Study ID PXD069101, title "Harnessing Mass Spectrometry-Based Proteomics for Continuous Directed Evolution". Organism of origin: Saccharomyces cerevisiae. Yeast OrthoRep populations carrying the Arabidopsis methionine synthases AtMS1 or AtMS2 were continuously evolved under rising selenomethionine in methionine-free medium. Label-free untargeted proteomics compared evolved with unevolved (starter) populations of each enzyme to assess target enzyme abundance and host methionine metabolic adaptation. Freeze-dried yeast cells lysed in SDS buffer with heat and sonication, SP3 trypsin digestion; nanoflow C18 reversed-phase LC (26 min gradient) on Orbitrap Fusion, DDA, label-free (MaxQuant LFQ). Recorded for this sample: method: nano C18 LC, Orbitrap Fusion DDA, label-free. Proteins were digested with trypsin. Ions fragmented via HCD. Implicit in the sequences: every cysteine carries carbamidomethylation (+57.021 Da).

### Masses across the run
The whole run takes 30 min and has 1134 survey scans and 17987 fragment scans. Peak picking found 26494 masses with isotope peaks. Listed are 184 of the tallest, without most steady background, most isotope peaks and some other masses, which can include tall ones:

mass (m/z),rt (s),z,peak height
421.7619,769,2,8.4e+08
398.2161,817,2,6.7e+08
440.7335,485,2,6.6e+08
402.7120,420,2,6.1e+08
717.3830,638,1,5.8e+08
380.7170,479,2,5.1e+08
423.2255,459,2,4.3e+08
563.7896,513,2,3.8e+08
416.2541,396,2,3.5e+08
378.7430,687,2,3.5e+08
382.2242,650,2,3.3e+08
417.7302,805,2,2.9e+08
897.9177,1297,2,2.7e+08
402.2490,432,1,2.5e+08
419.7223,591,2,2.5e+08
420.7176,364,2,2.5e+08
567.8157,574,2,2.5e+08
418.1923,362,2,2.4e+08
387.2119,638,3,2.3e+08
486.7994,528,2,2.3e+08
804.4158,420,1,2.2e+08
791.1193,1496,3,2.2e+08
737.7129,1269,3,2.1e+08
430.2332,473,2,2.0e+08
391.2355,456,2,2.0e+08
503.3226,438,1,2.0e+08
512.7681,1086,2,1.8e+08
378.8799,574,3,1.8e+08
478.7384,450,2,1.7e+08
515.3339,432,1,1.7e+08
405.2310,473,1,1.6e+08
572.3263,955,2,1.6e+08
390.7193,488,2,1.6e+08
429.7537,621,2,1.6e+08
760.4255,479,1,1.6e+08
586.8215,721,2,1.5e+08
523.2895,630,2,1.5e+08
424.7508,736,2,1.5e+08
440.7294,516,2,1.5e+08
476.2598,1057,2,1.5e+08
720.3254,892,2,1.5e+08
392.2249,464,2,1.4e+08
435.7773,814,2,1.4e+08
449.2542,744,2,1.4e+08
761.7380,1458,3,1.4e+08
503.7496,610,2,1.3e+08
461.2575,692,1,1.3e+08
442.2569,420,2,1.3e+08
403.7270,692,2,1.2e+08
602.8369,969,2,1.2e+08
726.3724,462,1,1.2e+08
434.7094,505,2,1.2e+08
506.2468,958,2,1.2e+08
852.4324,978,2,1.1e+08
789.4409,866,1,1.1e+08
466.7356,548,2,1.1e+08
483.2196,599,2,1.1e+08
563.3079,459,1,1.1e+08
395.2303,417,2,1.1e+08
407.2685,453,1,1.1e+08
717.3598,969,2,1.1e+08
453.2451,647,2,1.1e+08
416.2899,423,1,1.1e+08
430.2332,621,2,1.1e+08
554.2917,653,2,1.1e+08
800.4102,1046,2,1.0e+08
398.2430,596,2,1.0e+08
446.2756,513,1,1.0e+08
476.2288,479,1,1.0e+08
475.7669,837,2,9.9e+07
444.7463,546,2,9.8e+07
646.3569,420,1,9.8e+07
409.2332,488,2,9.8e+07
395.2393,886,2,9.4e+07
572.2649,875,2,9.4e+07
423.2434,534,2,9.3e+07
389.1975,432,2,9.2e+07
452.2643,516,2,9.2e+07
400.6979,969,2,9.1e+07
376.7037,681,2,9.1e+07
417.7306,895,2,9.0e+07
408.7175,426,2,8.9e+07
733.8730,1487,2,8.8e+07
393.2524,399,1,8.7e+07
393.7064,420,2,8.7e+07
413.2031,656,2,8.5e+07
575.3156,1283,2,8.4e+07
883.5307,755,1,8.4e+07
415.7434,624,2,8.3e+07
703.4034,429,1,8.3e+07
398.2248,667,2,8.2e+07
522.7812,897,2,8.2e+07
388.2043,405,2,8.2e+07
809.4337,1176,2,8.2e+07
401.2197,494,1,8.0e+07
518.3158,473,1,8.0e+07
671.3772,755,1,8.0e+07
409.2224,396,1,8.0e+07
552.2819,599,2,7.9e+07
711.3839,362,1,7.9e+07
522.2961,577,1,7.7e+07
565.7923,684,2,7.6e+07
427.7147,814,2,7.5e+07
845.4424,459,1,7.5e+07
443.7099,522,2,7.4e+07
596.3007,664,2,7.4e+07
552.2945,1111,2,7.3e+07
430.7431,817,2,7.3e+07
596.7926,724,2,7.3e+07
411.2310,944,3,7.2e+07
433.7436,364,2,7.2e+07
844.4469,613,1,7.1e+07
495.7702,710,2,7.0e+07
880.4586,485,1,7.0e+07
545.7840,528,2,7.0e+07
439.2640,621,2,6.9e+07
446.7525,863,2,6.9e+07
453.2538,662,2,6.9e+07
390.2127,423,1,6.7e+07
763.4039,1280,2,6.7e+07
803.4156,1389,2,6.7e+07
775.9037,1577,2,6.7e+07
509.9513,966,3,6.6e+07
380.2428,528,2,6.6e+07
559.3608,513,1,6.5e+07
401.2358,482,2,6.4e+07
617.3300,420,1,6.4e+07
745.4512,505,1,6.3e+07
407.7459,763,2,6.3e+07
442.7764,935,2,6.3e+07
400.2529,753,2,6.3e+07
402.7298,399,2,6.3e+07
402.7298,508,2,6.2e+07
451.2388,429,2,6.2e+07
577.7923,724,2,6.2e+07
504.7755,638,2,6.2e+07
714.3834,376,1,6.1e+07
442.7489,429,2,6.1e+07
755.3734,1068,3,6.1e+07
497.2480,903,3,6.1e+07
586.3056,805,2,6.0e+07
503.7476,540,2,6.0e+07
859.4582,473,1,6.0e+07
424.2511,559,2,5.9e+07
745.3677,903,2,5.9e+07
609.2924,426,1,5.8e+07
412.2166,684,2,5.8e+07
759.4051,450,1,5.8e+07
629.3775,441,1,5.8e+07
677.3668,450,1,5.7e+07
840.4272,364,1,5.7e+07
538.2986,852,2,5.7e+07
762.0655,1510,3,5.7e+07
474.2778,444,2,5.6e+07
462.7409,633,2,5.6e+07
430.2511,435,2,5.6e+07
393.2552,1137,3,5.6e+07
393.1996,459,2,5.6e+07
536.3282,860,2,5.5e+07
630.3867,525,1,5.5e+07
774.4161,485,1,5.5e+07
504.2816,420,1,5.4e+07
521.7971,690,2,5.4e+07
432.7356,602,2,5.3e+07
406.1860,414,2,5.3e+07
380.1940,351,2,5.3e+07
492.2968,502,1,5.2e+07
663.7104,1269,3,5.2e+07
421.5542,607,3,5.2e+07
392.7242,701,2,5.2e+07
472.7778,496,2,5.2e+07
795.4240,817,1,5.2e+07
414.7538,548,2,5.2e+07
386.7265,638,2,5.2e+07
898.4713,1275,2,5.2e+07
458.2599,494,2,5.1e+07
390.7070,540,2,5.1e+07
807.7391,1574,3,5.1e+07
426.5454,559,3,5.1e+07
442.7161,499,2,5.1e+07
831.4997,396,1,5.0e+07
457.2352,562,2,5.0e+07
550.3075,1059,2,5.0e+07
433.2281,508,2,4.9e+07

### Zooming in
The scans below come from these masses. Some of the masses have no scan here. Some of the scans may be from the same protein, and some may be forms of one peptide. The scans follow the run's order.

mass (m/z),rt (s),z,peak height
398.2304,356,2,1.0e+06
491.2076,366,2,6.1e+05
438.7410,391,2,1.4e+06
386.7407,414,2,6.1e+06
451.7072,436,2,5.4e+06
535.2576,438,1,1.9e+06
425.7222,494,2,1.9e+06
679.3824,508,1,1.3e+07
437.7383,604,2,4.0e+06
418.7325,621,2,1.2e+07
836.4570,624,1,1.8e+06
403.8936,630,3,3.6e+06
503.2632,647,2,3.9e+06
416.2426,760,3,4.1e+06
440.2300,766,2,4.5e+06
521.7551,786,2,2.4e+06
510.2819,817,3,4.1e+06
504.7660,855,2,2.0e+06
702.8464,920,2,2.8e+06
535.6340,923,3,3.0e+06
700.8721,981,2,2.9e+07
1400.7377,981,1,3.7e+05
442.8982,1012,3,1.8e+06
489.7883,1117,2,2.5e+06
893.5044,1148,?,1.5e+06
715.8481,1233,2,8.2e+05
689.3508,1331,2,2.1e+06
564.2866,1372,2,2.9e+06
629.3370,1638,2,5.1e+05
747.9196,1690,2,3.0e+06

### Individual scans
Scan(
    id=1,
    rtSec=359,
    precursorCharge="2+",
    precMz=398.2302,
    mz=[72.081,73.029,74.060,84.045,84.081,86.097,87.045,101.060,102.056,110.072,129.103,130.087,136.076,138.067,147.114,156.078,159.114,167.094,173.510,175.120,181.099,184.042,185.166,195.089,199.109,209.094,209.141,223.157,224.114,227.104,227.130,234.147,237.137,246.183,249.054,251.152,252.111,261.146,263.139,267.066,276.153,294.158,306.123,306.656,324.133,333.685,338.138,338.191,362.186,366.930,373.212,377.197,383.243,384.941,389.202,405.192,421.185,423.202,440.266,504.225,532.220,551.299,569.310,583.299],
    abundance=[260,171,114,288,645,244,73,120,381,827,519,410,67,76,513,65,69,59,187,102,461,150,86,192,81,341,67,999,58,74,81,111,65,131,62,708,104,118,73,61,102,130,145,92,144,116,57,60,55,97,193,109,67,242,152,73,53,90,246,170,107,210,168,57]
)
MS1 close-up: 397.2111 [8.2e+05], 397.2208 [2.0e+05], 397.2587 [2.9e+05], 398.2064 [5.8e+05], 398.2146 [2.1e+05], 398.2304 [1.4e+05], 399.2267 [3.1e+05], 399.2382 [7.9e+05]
Putative peptide: VLNHQGK
Certainty: leaning, 75%
Next best: other (doubtful, 25%)
Annotation: [(72.081, "Imm-V"), (84.045, "Imm-Q-NH3"), (84.081, "Imm-K-NH3"), (86.097, "Imm-L/I"), (110.072, "Imm-H"), (129.103, "y1-H2O"), (130.087, "y1-NH3"), (147.114, "y1"), (185.166, "a2"), (583.299, "y5")]

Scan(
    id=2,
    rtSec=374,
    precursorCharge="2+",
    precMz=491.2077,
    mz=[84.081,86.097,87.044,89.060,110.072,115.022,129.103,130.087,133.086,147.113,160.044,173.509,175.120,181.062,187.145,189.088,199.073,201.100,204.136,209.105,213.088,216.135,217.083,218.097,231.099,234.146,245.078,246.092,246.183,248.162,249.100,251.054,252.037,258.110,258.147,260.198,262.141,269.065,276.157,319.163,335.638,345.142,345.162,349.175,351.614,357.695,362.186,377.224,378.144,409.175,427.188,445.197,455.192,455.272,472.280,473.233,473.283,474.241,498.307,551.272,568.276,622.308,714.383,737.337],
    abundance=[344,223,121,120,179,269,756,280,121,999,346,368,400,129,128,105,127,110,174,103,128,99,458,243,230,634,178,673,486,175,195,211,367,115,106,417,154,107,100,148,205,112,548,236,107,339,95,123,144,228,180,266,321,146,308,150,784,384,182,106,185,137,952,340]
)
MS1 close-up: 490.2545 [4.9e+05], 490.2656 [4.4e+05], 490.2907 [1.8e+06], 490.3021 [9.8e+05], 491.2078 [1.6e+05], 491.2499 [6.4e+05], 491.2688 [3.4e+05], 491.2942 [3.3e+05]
Putative peptide: DEDADSTTK
Certainty: confident, 99%
Annotation: [(84.081, "Imm-K-NH3"), (129.103, "y1-H2O"), (130.087, "y1-NH3"), (147.113, "y1"), (217.083, "a2"), (245.078, "b2"), (248.162, "y2"), (551.272, "y5"), (622.308, "y6"), (737.337, "y7")]

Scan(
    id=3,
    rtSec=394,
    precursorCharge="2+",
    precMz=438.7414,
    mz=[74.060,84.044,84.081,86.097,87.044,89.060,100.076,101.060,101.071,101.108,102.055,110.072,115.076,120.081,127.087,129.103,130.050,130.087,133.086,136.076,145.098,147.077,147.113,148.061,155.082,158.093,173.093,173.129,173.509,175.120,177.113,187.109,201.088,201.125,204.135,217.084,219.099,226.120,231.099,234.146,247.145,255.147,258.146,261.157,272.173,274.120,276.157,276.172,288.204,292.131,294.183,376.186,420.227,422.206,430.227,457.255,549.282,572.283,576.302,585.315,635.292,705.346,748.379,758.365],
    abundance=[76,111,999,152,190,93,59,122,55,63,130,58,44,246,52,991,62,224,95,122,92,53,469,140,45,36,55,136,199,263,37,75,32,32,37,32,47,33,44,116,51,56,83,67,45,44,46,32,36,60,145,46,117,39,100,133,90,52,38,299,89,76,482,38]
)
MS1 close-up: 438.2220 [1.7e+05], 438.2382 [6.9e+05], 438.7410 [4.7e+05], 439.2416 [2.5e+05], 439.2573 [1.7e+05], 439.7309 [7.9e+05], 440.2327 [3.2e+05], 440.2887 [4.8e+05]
Putative peptide: KYQANPR
Certainty: confident, 99%
Annotation: [(84.044, "Imm-Q-NH3"), (84.081, "Imm-K-NH3"), (101.071, "Imm-Q"), (101.108, "a1"), (136.076, "Imm-Y"), (158.093, "y1-NH3"), (175.120, "y1"), (255.147, "y2-NH3"), (272.173, "y2"), (420.227, "b3"), (430.227, "p-NH3^2+"), (457.255, "y4"), (585.315, "y5"), (748.379, "y6")]

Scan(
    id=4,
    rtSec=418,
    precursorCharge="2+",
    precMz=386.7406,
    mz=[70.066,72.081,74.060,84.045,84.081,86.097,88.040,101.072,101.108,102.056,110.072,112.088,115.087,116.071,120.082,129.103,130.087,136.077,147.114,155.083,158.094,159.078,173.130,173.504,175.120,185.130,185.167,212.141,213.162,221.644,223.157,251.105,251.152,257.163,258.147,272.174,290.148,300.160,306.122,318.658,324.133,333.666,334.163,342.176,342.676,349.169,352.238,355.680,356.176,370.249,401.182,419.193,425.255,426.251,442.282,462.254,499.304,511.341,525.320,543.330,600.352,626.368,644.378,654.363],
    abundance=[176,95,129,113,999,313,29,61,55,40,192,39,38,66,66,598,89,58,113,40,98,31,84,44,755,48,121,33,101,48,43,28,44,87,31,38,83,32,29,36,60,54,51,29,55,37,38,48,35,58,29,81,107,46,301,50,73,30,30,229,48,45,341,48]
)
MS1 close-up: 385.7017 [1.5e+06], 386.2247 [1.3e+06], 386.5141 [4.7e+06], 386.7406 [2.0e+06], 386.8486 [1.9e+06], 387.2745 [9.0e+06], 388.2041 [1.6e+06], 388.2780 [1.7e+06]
Putative peptide: KTTPGLR
Certainty: confident, 98%
Annotation: [(70.066, "Imm-P"), (74.060, "Imm-T"), (84.081, "Imm-K-NH3"), (86.097, "Imm-L/I"), (101.108, "a1"), (112.088, "Imm-R-NH3"), (158.094, "y1-NH3"), (175.120, "y1"), (212.141, "b2-H2O"), (221.644, "y4^2+"), (300.160, "internal TTP"), (425.255, "y4-NH3"), (442.282, "y4"), (525.320, "y5-H2O"), (543.330, "y5"), (626.368, "y6-H2O"), (644.378, "y6")]

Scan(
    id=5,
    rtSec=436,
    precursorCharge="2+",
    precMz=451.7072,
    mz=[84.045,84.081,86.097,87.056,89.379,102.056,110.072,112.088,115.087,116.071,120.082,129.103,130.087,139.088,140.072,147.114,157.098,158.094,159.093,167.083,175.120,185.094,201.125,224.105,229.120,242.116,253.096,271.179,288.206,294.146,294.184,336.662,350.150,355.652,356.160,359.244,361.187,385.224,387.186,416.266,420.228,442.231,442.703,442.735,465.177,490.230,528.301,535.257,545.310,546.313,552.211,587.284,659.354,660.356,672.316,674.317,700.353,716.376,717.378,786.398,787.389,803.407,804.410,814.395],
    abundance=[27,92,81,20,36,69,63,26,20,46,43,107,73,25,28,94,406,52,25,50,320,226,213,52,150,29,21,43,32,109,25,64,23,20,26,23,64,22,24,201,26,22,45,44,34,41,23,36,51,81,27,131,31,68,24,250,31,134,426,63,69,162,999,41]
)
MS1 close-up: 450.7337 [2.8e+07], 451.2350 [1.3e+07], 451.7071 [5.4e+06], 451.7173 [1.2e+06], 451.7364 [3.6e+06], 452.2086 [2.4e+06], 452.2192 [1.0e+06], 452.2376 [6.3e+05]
Putative peptide: ETHDSWK
Certainty: fairly confident, 90%
Annotation: [(84.045, "Imm-E-H2O"), (84.081, "Imm-K-NH3"), (102.056, "a1"), (110.072, "Imm-H"), (129.103, "y1-H2O"), (130.087, "y1-NH3"), (147.114, "y1"), (159.093, "Imm-W"), (336.662, "y5^2+"), (350.150, "b3-H2O"), (387.186, "y6^2+"), (420.228, "y3"), (442.703, "p-H2O^2+"), (465.177, "b4-H2O"), (535.257, "y4"), (552.211, "b5-H2O"), (672.316, "y5")]

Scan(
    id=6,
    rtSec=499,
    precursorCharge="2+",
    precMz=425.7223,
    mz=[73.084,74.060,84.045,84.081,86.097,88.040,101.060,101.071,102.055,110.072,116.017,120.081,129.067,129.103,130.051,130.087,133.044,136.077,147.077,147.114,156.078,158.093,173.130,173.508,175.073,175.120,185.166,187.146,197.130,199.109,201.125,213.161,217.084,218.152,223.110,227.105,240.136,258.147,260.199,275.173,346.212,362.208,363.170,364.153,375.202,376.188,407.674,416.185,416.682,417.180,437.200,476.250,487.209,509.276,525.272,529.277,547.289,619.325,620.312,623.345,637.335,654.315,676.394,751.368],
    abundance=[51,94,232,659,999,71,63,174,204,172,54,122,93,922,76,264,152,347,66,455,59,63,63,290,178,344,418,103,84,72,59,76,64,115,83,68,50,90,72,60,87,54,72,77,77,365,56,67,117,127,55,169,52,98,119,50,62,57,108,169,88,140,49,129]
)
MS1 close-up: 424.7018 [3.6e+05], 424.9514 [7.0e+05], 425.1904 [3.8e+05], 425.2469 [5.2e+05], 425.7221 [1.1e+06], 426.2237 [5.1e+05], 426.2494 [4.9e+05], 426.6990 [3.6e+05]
Putative peptide: VPEYSGAK
Certainty: confident, 99%
Annotation: [(84.045, "Imm-E-H2O"), (84.081, "Imm-K-NH3"), (102.055, "Imm-E"), (129.103, "y1-H2O"), (130.087, "y1-NH3"), (136.077, "Imm-Y"), (147.114, "y1"), (197.130, "b2"), (201.125, "y2-NH3"), (218.152, "y2"), (258.147, "y3-NH3"), (275.173, "y3"), (362.208, "y4"), (376.188, "y7^2+"), (525.272, "y5"), (654.315, "y6"), (751.368, "y7")]

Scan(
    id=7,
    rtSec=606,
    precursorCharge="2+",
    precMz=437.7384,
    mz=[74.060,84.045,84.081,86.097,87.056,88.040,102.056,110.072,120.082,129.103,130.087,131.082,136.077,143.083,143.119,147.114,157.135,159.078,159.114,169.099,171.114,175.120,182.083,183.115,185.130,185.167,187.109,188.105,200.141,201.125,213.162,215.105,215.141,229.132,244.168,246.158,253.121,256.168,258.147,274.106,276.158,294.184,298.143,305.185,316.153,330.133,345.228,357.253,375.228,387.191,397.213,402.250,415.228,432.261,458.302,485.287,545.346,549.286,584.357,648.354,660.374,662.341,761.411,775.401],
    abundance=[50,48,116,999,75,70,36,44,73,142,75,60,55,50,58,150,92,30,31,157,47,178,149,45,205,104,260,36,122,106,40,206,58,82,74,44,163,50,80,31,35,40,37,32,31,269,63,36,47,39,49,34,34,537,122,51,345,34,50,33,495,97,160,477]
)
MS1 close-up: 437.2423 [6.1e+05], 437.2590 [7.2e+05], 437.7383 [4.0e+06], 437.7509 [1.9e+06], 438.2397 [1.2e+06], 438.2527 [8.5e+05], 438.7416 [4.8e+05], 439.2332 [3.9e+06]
Putative peptide: VDDISVAR
Certainty: confident, 99%
Annotation: [(86.097, "Imm-L/I"), (88.040, "Imm-D"), (143.119, "internal VA-CO"), (171.114, "internal VA"), (175.120, "y1"), (183.115, "internal IS-H2O"), (187.109, "a2"), (201.125, "internal IS"), (215.105, "b2"), (229.132, "y2-NH3"), (246.158, "y2"), (258.147, "internal SVA"), (298.143, "internal DIS-H2O"), (316.153, "internal DIS"), (330.133, "b3"), (345.228, "y3"), (432.261, "y4"), (545.346, "y5"), (660.374, "y6"), (775.401, "y7")]

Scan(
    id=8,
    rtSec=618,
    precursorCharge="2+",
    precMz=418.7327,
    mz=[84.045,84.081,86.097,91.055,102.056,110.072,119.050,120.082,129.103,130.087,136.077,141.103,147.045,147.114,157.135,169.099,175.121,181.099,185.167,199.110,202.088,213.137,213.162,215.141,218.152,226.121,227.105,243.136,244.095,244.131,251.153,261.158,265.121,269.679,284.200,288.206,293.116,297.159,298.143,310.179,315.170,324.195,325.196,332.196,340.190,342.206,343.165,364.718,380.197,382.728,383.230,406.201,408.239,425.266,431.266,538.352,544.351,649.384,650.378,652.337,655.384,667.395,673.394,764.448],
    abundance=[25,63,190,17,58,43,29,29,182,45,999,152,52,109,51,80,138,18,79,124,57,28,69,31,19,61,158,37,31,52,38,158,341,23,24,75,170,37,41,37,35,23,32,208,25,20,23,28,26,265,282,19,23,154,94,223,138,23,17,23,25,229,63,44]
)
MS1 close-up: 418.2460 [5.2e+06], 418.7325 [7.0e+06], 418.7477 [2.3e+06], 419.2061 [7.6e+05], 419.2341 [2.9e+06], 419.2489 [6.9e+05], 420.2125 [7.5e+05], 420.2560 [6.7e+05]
Putative peptide: YELVANK
Certainty: confident, 99%
Annotation: [(84.045, "Imm-E-H2O"), (84.081, "Imm-K-NH3"), (86.097, "Imm-L/I"), (102.056, "Imm-E"), (129.103, "y1-H2O"), (130.087, "y1-NH3"), (136.077, "Imm-Y"), (147.114, "y1"), (185.167, "internal LV-CO"), (213.162, "internal LV"), (215.141, "internal EL-CO"), (243.136, "internal EL"), (244.131, "y2-NH3"), (261.158, "y2"), (265.121, "a2"), (284.200, "internal LVA"), (293.116, "b2"), (315.170, "y3-NH3"), (324.195, "internal ELV-H2O"), (332.196, "y3"), (342.206, "internal ELV"), (406.201, "b3"), (431.266, "y4"), (544.351, "y5"), (655.384, "y6-H2O"), (673.394, "y6")]
Probable co-eluting peptide: APELHLR (2+, m/z 418.25): b2 169.099, y1 175.121, y2 288.206, b3 298.143, y3 425.266, y4 538.352, y5 667.395, y6 764.448

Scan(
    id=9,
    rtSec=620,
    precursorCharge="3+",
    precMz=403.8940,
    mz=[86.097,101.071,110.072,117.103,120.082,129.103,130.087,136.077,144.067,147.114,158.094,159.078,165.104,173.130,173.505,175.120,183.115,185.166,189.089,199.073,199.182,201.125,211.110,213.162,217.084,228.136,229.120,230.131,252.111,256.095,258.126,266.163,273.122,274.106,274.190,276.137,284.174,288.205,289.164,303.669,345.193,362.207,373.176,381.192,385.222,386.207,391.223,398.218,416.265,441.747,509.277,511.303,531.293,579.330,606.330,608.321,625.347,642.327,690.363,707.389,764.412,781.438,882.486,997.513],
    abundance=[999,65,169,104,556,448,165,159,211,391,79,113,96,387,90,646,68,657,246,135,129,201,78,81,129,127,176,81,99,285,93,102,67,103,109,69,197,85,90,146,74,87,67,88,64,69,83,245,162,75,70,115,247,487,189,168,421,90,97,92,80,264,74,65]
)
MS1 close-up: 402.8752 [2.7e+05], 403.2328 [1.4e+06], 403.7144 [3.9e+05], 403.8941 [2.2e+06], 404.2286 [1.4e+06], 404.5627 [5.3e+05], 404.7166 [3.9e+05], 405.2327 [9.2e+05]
Putative peptide: VIDTGVNINHK
Certainty: confident, 99%
Annotation: [(86.097, "Imm-L/I"), (110.072, "Imm-H"), (129.103, "y1-H2O"), (130.087, "y1-NH3"), (147.114, "y1"), (185.166, "a2"), (213.162, "b2"), (256.095, "internal DTG-H2O"), (266.163, "y2-H2O"), (274.106, "internal DTG"), (284.174, "y2"), (373.176, "internal DTGV"), (381.192, "y3-NH3"), (391.223, "y7^2+"), (398.218, "y3"), (441.747, "y8^2+"), (511.303, "y4"), (608.321, "y5-NH3"), (625.347, "y5"), (707.389, "y6-NH3"), (764.412, "y7-NH3"), (781.438, "y7"), (882.486, "y8"), (997.513, "y9")]

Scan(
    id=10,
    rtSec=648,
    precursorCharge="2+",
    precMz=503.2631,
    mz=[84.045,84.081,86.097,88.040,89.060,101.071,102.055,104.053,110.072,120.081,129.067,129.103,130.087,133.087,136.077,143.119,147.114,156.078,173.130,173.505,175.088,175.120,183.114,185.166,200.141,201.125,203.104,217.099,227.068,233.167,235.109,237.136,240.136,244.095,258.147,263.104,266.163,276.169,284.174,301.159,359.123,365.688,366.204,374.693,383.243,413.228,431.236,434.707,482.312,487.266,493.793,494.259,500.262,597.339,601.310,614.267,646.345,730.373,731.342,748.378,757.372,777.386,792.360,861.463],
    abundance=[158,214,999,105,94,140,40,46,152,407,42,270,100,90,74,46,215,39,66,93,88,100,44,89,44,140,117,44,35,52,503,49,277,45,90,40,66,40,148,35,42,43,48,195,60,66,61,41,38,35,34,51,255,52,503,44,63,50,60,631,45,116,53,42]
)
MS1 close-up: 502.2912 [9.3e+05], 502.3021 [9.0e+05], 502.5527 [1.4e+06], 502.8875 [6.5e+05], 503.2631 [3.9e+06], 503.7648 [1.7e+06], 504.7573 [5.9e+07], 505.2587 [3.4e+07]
Putative peptide: KFNESQPR
Certainty: fairly confident, 85%
Next best: other (doubtful, 15%)
Annotation: [(84.045, "Imm-E-H2O"), (84.081, "Imm-K-NH3"), (101.071, "Imm-Q"), (102.055, "Imm-E"), (120.081, "Imm-F"), (175.120, "y1"), (276.169, "b2"), (487.266, "y4"), (494.259, "p-H2O^2+")]

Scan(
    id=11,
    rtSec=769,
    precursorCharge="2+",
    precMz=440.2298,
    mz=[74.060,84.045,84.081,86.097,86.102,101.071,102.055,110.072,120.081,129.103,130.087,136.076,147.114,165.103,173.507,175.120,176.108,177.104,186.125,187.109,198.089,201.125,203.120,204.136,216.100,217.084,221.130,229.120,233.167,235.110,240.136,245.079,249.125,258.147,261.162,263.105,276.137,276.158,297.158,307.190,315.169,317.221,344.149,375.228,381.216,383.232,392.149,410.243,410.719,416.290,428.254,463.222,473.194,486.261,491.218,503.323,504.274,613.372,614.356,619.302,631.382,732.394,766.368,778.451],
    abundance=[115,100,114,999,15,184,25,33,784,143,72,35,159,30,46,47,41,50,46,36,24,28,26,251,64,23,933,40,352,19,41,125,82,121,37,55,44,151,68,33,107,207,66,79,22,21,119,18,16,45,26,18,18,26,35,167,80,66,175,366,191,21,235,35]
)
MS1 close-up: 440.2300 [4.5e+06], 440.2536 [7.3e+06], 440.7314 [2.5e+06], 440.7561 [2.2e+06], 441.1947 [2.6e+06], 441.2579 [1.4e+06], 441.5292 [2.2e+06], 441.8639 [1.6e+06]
Putative peptide: LFDEVEK
Certainty: confident, 99%
Annotation: [(84.045, "Imm-E-H2O"), (84.081, "Imm-K-NH3"), (86.097, "Imm-L/I"), (102.055, "Imm-E"), (120.081, "Imm-F"), (129.103, "y1-H2O"), (130.087, "y1-NH3"), (147.114, "y1"), (201.125, "internal EV-CO"), (217.084, "internal DE-CO"), (229.120, "internal EV"), (233.167, "a2"), (235.110, "internal FD-CO"), (245.079, "internal DE"), (258.147, "y2-H2O"), (261.162, "b2"), (263.105, "internal FD"), (276.158, "y2"), (344.149, "internal DEV"), (375.228, "y3"), (392.149, "internal FDE"), (473.194, "internal DEVE"), (486.261, "y4-H2O"), (491.218, "internal FDEV"), (504.274, "y4"), (619.302, "y5"), (766.368, "y6")]

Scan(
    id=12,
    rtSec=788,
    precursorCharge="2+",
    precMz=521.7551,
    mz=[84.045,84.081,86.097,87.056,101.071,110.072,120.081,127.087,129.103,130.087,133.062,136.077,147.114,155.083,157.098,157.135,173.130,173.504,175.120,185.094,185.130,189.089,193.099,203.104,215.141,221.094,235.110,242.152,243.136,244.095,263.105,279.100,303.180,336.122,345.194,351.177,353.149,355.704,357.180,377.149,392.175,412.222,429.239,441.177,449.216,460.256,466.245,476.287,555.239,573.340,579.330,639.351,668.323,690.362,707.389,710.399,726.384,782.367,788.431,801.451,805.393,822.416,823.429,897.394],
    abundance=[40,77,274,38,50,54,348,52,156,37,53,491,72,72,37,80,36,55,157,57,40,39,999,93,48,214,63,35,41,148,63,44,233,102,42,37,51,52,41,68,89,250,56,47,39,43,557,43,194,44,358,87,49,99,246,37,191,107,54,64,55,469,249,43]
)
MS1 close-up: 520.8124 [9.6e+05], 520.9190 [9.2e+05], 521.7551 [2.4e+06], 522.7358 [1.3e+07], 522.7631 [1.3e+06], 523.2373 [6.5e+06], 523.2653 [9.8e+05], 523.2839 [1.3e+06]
Putative peptide: GYDQLYGAR
Certainty: confident, 99%
Annotation: [(84.045, "Imm-Q-NH3"), (86.097, "Imm-L/I"), (101.071, "Imm-Q"), (136.077, "Imm-Y"), (175.120, "y1"), (193.099, "a2"), (221.094, "b2"), (242.152, "internal QL"), (244.095, "internal DQ"), (279.100, "internal YD"), (303.180, "y3"), (336.122, "b3"), (357.180, "internal DQL"), (449.216, "y4-NH3"), (466.245, "y4"), (579.330, "y5"), (690.362, "y6-NH3"), (707.389, "y6"), (805.393, "y7-NH3"), (822.416, "y7")]

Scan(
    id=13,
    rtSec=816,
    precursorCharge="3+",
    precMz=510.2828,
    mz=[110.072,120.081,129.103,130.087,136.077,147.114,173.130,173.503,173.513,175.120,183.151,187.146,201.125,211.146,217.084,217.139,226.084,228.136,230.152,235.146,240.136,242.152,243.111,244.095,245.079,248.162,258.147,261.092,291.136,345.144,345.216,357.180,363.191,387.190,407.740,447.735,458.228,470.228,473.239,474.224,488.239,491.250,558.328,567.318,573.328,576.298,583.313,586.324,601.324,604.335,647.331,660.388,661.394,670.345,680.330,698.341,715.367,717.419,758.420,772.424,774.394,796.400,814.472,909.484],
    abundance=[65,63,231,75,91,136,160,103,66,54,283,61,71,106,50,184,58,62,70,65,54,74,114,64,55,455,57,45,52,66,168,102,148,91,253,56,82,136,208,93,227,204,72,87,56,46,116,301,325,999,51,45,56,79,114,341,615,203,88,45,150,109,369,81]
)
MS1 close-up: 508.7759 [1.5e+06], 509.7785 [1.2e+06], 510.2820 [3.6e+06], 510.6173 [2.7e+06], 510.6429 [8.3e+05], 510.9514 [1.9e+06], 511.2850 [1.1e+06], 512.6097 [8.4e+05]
Putative peptide: KEETLNPIIQDTK
Certainty: confident, 99%
Annotation: [(129.103, "y1-H2O"), (130.087, "y1-NH3"), (147.114, "y1"), (183.151, "internal PI-CO"), (211.146, "internal PI"), (217.084, "internal DT"), (228.136, "internal LN"), (230.152, "a2"), (240.136, "b2-H2O"), (242.152, "internal IQ"), (244.095, "internal QD"), (248.162, "y2"), (258.147, "b2"), (345.144, "internal QDT"), (357.180, "internal IQD"), (363.191, "y3"), (387.190, "b3"), (407.740, "y7^2+"), (458.228, "internal ETLN"), (470.228, "b4-H2O"), (473.239, "y4-H2O"), (474.224, "y4-NH3"), (488.239, "b4"), (491.250, "y4"), (567.318, "internal PIIQD"), (573.328, "a5"), (583.313, "b5-H2O"), (586.324, "y5-H2O"), (601.324, "b5"), (604.335, "y5"), (698.341, "b6-NH3"), (715.367, "b6"), (717.419, "y6"), (814.472, "y7")]

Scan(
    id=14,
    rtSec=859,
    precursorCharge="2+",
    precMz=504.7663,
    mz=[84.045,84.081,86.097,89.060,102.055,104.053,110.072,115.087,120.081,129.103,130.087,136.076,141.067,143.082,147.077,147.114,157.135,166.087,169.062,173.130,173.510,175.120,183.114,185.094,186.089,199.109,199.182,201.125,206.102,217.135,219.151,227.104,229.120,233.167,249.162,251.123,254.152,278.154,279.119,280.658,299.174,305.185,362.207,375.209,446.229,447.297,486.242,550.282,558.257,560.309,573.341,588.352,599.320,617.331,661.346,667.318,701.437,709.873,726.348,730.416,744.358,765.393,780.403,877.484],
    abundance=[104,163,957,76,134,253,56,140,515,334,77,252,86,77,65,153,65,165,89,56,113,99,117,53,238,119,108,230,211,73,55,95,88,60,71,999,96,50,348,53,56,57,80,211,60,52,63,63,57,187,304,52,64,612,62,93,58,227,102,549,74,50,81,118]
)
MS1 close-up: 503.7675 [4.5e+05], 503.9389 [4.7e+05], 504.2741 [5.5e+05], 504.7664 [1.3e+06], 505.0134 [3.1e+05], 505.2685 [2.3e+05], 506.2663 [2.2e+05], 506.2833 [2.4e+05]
Putative peptide: MFLGPTGTGK
Certainty: confident, 99%
Annotation: [(84.081, "Imm-K-NH3"), (86.097, "Imm-L/I"), (104.053, "Imm-M"), (120.081, "Imm-F"), (129.103, "y1-H2O"), (130.087, "y1-NH3"), (147.114, "y1"), (199.109, "internal PT"), (251.123, "a2"), (279.119, "b2"), (280.658, "y6^2+"), (305.185, "y3"), (362.207, "y4"), (446.229, "y5-NH3"), (560.309, "y6"), (599.320, "y7-H2O"), (617.331, "y7"), (730.416, "y8"), (877.484, "y9")]

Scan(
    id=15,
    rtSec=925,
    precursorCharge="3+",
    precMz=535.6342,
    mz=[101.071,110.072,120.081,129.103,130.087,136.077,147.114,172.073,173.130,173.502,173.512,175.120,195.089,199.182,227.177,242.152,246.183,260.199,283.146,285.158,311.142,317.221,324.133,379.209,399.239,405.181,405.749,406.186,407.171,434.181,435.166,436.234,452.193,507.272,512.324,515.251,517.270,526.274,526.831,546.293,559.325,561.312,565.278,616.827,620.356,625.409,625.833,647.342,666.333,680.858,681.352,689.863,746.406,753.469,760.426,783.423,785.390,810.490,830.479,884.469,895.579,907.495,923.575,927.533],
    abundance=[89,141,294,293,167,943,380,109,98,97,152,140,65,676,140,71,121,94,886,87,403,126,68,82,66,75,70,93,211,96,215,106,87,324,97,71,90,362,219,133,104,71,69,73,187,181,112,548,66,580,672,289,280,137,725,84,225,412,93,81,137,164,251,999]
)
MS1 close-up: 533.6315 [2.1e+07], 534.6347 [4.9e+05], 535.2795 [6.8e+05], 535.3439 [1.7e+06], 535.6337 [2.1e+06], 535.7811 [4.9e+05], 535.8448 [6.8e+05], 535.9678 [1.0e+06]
Putative peptide: IIQEGHPSALAEAIR
Certainty: confident, 99%
Annotation: [(101.071, "Imm-Q"), (110.072, "Imm-H"), (175.120, "y1"), (199.182, "a2"), (227.177, "b2"), (324.133, "internal EGH"), (379.209, "b7-H2O^2+"), (452.193, "internal QEGH"), (559.325, "y5"), (561.312, "y11^2+"), (616.827, "y12-H2O^2+"), (625.833, "y12^2+"), (680.858, "y13-H2O^2+"), (681.352, "y13-NH3^2+"), (689.863, "y13^2+"), (746.406, "y14^2+"), (830.479, "y8"), (927.533, "y9")]
Probable co-eluting peptide: RIEIIQGLK (2+, m/z 535.34): y1 147.114, y2 260.199, y3 317.221, b3 399.239, b4 512.324, b5 625.409, b6 753.469, b7 810.490, b8 923.575

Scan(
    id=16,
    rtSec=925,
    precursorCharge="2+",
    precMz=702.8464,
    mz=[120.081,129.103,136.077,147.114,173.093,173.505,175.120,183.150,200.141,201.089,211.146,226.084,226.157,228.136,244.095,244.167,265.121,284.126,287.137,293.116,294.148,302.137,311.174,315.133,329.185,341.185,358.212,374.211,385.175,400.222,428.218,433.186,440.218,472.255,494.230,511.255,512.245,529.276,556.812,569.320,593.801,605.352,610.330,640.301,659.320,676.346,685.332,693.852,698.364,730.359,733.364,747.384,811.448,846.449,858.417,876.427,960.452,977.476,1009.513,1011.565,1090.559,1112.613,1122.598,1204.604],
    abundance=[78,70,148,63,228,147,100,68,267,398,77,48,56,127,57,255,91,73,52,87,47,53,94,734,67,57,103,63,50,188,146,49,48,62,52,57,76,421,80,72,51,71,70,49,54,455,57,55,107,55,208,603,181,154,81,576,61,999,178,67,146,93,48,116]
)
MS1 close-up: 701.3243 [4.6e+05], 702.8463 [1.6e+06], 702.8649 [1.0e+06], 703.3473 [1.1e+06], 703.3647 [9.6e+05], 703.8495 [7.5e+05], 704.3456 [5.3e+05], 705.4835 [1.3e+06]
Putative peptide: AENLTEAFGNNPK
Certainty: confident, 99%
Annotation: [(120.081, "Imm-F"), (129.103, "y1-H2O"), (147.114, "y1"), (173.093, "a2"), (200.141, "internal NL-CO"), (201.089, "b2"), (226.084, "internal EN-H2O"), (226.157, "y2-H2O"), (228.136, "internal NL"), (244.095, "internal EN"), (244.167, "y2"), (284.126, "internal TEA-H2O"), (287.137, "a3"), (302.137, "internal TEA"), (311.174, "internal NLT-H2O"), (315.133, "b3"), (329.185, "internal NLT"), (341.185, "y3-NH3"), (358.212, "y3"), (400.222, "a4"), (428.218, "b4"), (433.186, "internal FGNN"), (472.255, "y4"), (511.255, "b5-H2O"), (529.276, "y5"), (593.801, "y11-H2O^2+"), (640.301, "b6-H2O"), (659.320, "y6-NH3"), (676.346, "y6"), (730.359, "y7-NH3"), (747.384, "y7"), (858.417, "y8-H2O"), (876.427, "y8"), (960.452, "y9-NH3"), (977.476, "y9"), (1090.559, "y10"), (1204.604, "y11")]

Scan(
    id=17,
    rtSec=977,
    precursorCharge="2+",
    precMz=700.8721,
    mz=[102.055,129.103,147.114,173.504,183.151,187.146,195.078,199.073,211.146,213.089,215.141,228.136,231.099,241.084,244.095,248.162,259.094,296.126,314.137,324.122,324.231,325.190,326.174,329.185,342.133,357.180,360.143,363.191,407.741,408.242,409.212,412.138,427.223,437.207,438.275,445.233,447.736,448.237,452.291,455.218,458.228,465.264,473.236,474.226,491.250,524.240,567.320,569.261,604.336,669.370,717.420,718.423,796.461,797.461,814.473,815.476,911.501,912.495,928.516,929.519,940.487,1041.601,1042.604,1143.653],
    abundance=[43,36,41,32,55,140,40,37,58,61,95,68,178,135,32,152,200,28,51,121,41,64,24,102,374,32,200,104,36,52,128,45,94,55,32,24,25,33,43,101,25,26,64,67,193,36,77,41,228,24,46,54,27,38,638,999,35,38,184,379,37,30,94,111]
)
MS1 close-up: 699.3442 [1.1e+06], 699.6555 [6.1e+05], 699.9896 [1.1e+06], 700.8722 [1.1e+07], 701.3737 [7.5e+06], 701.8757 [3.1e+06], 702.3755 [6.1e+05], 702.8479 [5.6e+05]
Compared with scan 13, the neutral mass is about 128.10 Da lighter. The peaks in common include scan 13's y1, y2, y3, y4, y5, y6, y7 and y7^2+. Moved by the same mass: scan 13's b3 to 259.094 (b2 here), b4 to 360.143 (b3 here).
Putative peptide: EETLNPIIQDTK
Certainty: confident, 99%
Annotation: [(102.055, "a1"), (129.103, "y1-H2O"), (147.114, "y1"), (183.151, "internal PI-CO"), (187.146, "internal TL-CO"), (211.146, "internal PI"), (215.141, "internal TL"), (228.136, "internal LN"), (231.099, "a2"), (241.084, "b2-H2O"), (244.095, "internal QD"), (248.162, "y2"), (259.094, "b2"), (324.231, "internal PII"), (325.190, "internal LNP"), (329.185, "internal TLN"), (342.133, "b3-H2O"), (357.180, "internal IQD"), (360.143, "b3"), (363.191, "y3"), (407.741, "y7^2+"), (438.275, "internal LNPI"), (452.291, "internal PIIQ"), (455.218, "b4-H2O"), (458.228, "internal ETLN"), (473.236, "y4-H2O"), (474.226, "y4-NH3"), (491.250, "y4"), (567.320, "internal PIIQD"), (569.261, "b5-H2O"), (604.336, "y5"), (717.420, "y6"), (796.461, "y7-H2O"), (814.473, "y7"), (928.516, "y8"), (1041.601, "y9")]

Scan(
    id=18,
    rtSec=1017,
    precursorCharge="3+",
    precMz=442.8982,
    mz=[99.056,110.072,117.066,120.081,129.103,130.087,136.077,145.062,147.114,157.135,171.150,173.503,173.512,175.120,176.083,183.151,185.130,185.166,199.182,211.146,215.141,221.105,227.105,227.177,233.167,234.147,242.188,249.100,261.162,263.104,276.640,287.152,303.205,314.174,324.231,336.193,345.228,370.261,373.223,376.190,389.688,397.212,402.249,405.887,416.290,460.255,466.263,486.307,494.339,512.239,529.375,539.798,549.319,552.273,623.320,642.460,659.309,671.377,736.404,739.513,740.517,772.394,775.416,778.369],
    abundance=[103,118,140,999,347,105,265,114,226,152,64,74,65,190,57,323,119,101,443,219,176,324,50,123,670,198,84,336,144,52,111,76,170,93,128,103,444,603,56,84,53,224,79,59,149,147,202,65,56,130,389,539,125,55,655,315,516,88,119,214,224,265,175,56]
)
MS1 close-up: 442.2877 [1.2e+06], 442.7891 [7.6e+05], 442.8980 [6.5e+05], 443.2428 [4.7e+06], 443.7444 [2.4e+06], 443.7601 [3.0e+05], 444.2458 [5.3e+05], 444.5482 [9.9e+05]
Putative peptide: (-17.03)-QHFRPEFLNR
Certainty: confident, 99%
Annotation: [(110.072, "Imm-H"), (120.081, "Imm-F"), (175.120, "y1"), (221.105, "a2"), (249.100, "b2"), (276.640, "b4^2+"), (389.688, "b6^2+"), (402.249, "y3"), (405.887, "y9^3+"), (466.263, "y7^2+"), (539.798, "y8^2+"), (549.319, "y4"), (552.273, "b4"), (775.416, "y6"), (778.369, "b6")]
Probable co-eluting peptide: GSPLLIGVK (2+, m/z 442.29): b2 145.062, y1 147.114, y3 303.205, y4 416.290, y5 529.375, y6 642.460, y7 739.513

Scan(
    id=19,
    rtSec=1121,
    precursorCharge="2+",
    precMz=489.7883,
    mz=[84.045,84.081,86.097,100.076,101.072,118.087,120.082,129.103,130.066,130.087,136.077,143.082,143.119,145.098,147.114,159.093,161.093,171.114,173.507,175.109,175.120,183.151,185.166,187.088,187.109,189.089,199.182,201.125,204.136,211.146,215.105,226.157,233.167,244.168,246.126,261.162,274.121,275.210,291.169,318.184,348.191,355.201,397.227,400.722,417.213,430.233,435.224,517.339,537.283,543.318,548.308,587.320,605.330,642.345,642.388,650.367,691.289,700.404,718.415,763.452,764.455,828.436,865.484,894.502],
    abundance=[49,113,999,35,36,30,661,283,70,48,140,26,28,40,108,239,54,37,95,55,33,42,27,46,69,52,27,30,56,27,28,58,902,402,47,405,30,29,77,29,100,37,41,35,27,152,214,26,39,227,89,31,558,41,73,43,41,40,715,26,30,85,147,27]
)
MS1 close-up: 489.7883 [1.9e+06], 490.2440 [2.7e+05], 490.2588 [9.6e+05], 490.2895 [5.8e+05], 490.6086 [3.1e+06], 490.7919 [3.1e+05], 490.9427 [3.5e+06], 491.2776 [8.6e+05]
Putative peptide: LFLGLSGSGK
Certainty: confident, 99%
Annotation: [(84.081, "Imm-K-NH3"), (86.097, "Imm-L/I"), (120.082, "Imm-F"), (129.103, "y1-H2O"), (130.087, "y1-NH3"), (143.119, "internal LG-CO"), (147.114, "y1"), (171.114, "internal LG"), (187.109, "y2-NH3"), (201.125, "internal LS"), (204.136, "y2"), (233.167, "a2"), (261.162, "b2"), (291.169, "y3"), (318.184, "internal FLG"), (348.191, "y4"), (417.213, "y5-H2O"), (435.224, "y5"), (548.308, "y6"), (587.320, "y7-H2O"), (605.330, "y7"), (700.404, "y8-H2O"), (718.415, "y8"), (865.484, "y9")]

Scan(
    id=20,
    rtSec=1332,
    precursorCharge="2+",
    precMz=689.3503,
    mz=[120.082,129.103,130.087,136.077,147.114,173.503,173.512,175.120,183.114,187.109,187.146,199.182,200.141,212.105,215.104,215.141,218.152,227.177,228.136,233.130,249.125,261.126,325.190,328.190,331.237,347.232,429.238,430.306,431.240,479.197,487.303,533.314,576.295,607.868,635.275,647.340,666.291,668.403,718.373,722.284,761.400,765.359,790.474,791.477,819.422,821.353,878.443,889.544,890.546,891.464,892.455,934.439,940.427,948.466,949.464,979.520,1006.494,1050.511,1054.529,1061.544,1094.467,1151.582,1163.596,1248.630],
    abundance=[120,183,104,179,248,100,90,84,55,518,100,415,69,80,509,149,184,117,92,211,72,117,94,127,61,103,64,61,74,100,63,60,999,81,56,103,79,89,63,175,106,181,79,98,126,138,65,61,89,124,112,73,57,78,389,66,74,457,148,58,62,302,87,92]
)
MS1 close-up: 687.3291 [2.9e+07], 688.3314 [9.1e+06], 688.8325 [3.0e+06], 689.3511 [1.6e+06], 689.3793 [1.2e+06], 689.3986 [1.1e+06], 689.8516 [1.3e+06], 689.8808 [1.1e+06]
Putative peptide: DVITGMNNWSIK
Certainty: confident, 99%
Annotation: [(129.103, "y1-H2O"), (130.087, "y1-NH3"), (147.114, "y1"), (187.109, "a2"), (215.104, "b2"), (328.190, "b3"), (347.232, "y3"), (429.238, "b4"), (533.314, "y4"), (761.400, "y6"), (949.464, "y8"), (1050.511, "y9"), (1163.596, "y10")]

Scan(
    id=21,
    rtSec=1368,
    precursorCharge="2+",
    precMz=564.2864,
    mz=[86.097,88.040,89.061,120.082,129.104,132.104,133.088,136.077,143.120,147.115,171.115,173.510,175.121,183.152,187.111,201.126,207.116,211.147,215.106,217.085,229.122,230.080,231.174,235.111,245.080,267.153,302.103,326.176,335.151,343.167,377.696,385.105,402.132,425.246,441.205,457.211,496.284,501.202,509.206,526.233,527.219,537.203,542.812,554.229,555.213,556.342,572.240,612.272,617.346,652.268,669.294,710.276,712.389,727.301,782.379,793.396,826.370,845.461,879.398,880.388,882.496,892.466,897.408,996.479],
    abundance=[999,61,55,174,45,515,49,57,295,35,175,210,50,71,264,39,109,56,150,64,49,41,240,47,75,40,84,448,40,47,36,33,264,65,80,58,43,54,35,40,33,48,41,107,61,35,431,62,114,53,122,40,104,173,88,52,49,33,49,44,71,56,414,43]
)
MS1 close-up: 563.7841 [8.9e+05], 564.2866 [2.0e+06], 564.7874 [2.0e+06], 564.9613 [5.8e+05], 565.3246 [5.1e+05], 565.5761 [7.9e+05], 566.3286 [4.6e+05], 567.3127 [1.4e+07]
Putative peptide: AVGDNDPIDVL
Certainty: confident, 99%
Annotation: [(86.097, "Imm-L/I"), (88.040, "Imm-D"), (132.104, "y1"), (143.120, "a2"), (171.115, "b2"), (183.152, "internal PI-CO"), (187.111, "internal DV-CO"), (201.126, "internal ID-CO"), (211.147, "internal PI"), (215.106, "internal DV"), (229.122, "internal ID"), (230.080, "internal DN"), (231.174, "y2"), (326.176, "internal DPI"), (343.167, "b4"), (402.132, "internal GDND"), (425.246, "internal PIDV"), (441.205, "internal DPID"), (457.211, "b5"), (554.229, "b6-H2O"), (555.213, "b6-NH3"), (556.342, "y5"), (572.240, "b6"), (652.268, "b7-NH3"), (669.294, "b7"), (782.379, "b8"), (879.398, "b9-H2O"), (880.388, "b9-NH3"), (897.408, "b9"), (996.479, "b10")]

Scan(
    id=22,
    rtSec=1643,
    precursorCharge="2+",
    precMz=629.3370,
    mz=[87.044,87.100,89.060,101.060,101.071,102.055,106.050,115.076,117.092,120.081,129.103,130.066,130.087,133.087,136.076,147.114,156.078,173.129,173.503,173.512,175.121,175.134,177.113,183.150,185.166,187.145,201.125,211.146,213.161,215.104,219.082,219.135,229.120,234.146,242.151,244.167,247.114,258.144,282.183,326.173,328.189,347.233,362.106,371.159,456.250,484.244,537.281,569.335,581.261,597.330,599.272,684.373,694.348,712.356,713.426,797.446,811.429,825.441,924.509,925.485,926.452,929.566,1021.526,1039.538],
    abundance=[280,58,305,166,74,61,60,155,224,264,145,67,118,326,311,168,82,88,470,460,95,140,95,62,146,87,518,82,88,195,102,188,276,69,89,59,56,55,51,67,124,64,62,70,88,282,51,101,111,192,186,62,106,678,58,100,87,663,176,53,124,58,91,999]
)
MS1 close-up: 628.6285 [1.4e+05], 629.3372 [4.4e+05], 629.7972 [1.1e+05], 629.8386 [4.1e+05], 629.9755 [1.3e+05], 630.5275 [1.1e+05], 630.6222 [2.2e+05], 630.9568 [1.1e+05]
Putative peptide: LPDSALDLVDIS
Certainty: confident, 99%
Annotation: [(106.050, "y1"), (183.150, "a2"), (201.125, "y2-H2O"), (211.146, "b2"), (219.135, "y2"), (326.173, "b3"), (328.189, "internal DLV"), (371.159, "internal PDSA"), (456.250, "a5"), (484.244, "b5"), (569.335, "a6"), (597.330, "b6"), (599.272, "internal PDSALD"), (694.348, "b7-H2O"), (712.356, "b7"), (797.446, "a8"), (825.441, "b8"), (924.509, "b9"), (1021.526, "b10-H2O"), (1039.538, "b10")]

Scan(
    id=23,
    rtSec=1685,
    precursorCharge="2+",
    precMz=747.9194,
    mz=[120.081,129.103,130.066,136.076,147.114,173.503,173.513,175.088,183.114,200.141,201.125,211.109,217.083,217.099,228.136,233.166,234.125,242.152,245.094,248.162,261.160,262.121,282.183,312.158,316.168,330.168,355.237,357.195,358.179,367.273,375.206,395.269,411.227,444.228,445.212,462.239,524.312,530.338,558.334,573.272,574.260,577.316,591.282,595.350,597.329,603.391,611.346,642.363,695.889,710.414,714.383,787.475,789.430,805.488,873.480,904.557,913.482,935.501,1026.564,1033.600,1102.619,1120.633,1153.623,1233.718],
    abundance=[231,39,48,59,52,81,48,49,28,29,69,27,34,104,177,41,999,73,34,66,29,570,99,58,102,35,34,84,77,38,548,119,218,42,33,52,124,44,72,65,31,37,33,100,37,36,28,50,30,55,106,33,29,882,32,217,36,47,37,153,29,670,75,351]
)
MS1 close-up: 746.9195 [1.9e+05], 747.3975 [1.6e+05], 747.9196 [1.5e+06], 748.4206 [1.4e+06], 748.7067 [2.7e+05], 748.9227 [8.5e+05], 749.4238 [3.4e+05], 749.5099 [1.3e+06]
Putative peptide: NFLSEVPLALYTK
Certainty: confident, 99%
Annotation: [(120.081, "Imm-F"), (129.103, "y1-H2O"), (136.076, "Imm-Y"), (147.114, "y1"), (183.114, "internal LS-H2O"), (201.125, "internal LS"), (217.083, "internal SE"), (233.166, "internal FL-CO"), (234.125, "a2"), (245.094, "b2-NH3"), (248.162, "y2"), (261.160, "internal FL"), (262.121, "b2"), (282.183, "internal PLA"), (312.158, "internal LSE-H2O"), (330.168, "internal LSE"), (357.195, "b3-H2O"), (358.179, "b3-NH3"), (375.206, "b3"), (395.269, "internal PLAL"), (411.227, "y3"), (444.228, "b4-H2O"), (445.212, "b4-NH3"), (462.239, "b4"), (524.312, "y4"), (558.334, "internal PLALY"), (573.272, "b5-H2O"), (574.260, "b5-NH3"), (591.282, "b5"), (595.350, "y5"), (787.475, "y7-H2O"), (805.488, "y7"), (904.557, "y8"), (1033.600, "y9"), (1102.619, "y10-H2O"), (1120.633, "y10"), (1233.718, "y11")]

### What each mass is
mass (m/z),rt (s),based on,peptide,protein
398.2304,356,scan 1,VLNHQGK (uncertain),"ADE6, if the peptide is right"
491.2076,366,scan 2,DEDADSTTK,HSP104
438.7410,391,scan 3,KYQANPR,SSZ1
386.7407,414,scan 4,KTTPGLR,BNA6
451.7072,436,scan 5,ETHDSWK,IPP1
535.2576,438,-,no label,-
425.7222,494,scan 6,VPEYSGAK,YPR127W
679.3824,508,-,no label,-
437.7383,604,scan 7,VDDISVAR,GET4
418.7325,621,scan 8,YELVANK,SSZ1
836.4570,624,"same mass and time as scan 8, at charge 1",YELVANK,SSZ1
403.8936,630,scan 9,VIDTGVNINHK,PRB1
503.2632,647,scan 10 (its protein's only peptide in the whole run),KFNESQPR,YFL040W (rests on one peptide)
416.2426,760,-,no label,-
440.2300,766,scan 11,LFDEVEK,HSP104
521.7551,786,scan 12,GYDQLYGAR,HSP78
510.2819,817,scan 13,KEETLNPIIQDTK,IPP1
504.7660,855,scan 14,MFLGPTGTGK,HSP78
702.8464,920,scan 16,AENLTEAFGNNPK,GRE2
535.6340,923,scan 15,IIQEGHPSALAEAIR,SLA2
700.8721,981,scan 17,EETLNPIIQDTK,IPP1
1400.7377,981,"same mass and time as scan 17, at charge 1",EETLNPIIQDTK,IPP1
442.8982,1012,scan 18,(-17.03)-QHFRPEFLNR,HSP104
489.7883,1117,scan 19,LFLGLSGSGK,HSP104
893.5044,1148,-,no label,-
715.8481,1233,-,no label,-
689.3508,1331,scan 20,DVITGMNNWSIK,GET4
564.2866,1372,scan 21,AVGDNDPIDVL,IPP1
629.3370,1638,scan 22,LPDSALDLVDIS,HSP104
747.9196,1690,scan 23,NFLSEVPLALYTK,MET10

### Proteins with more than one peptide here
- Scans 2, 11, 18, 19 and 22: 5 peptides of Heat shock protein 104 (HSP104, P31539). These scans cover residues 388-399, 434-442, 611-620, 684-690 and 756-765 of its 908 residues.
- Scans 3 and 8: 2 peptides of Ribosome-associated complex subunit SSZ1 (SSZ1, P38788). These scans cover residues 247-253 and 301-307 of its 538 residues.
- Scans 5, 13, 17 and 21: 4 peptides of Inorganic pyrophosphatase (IPP1, P00817). These scans cover residues 62-74, 113-123 and 222-228 of its 287 residues.
- Scans 7 and 20: 2 peptides of Golgi to ER traffic protein 4 (GET4, Q12125). These scans cover residues 90-97 and 114-125 of its 312 residues.
- Scans 12 and 14: 2 peptides of Heat shock protein 78, mitochondrial (HSP78, P33416). These scans cover residues 538-547 and 747-755 of its 811 residues.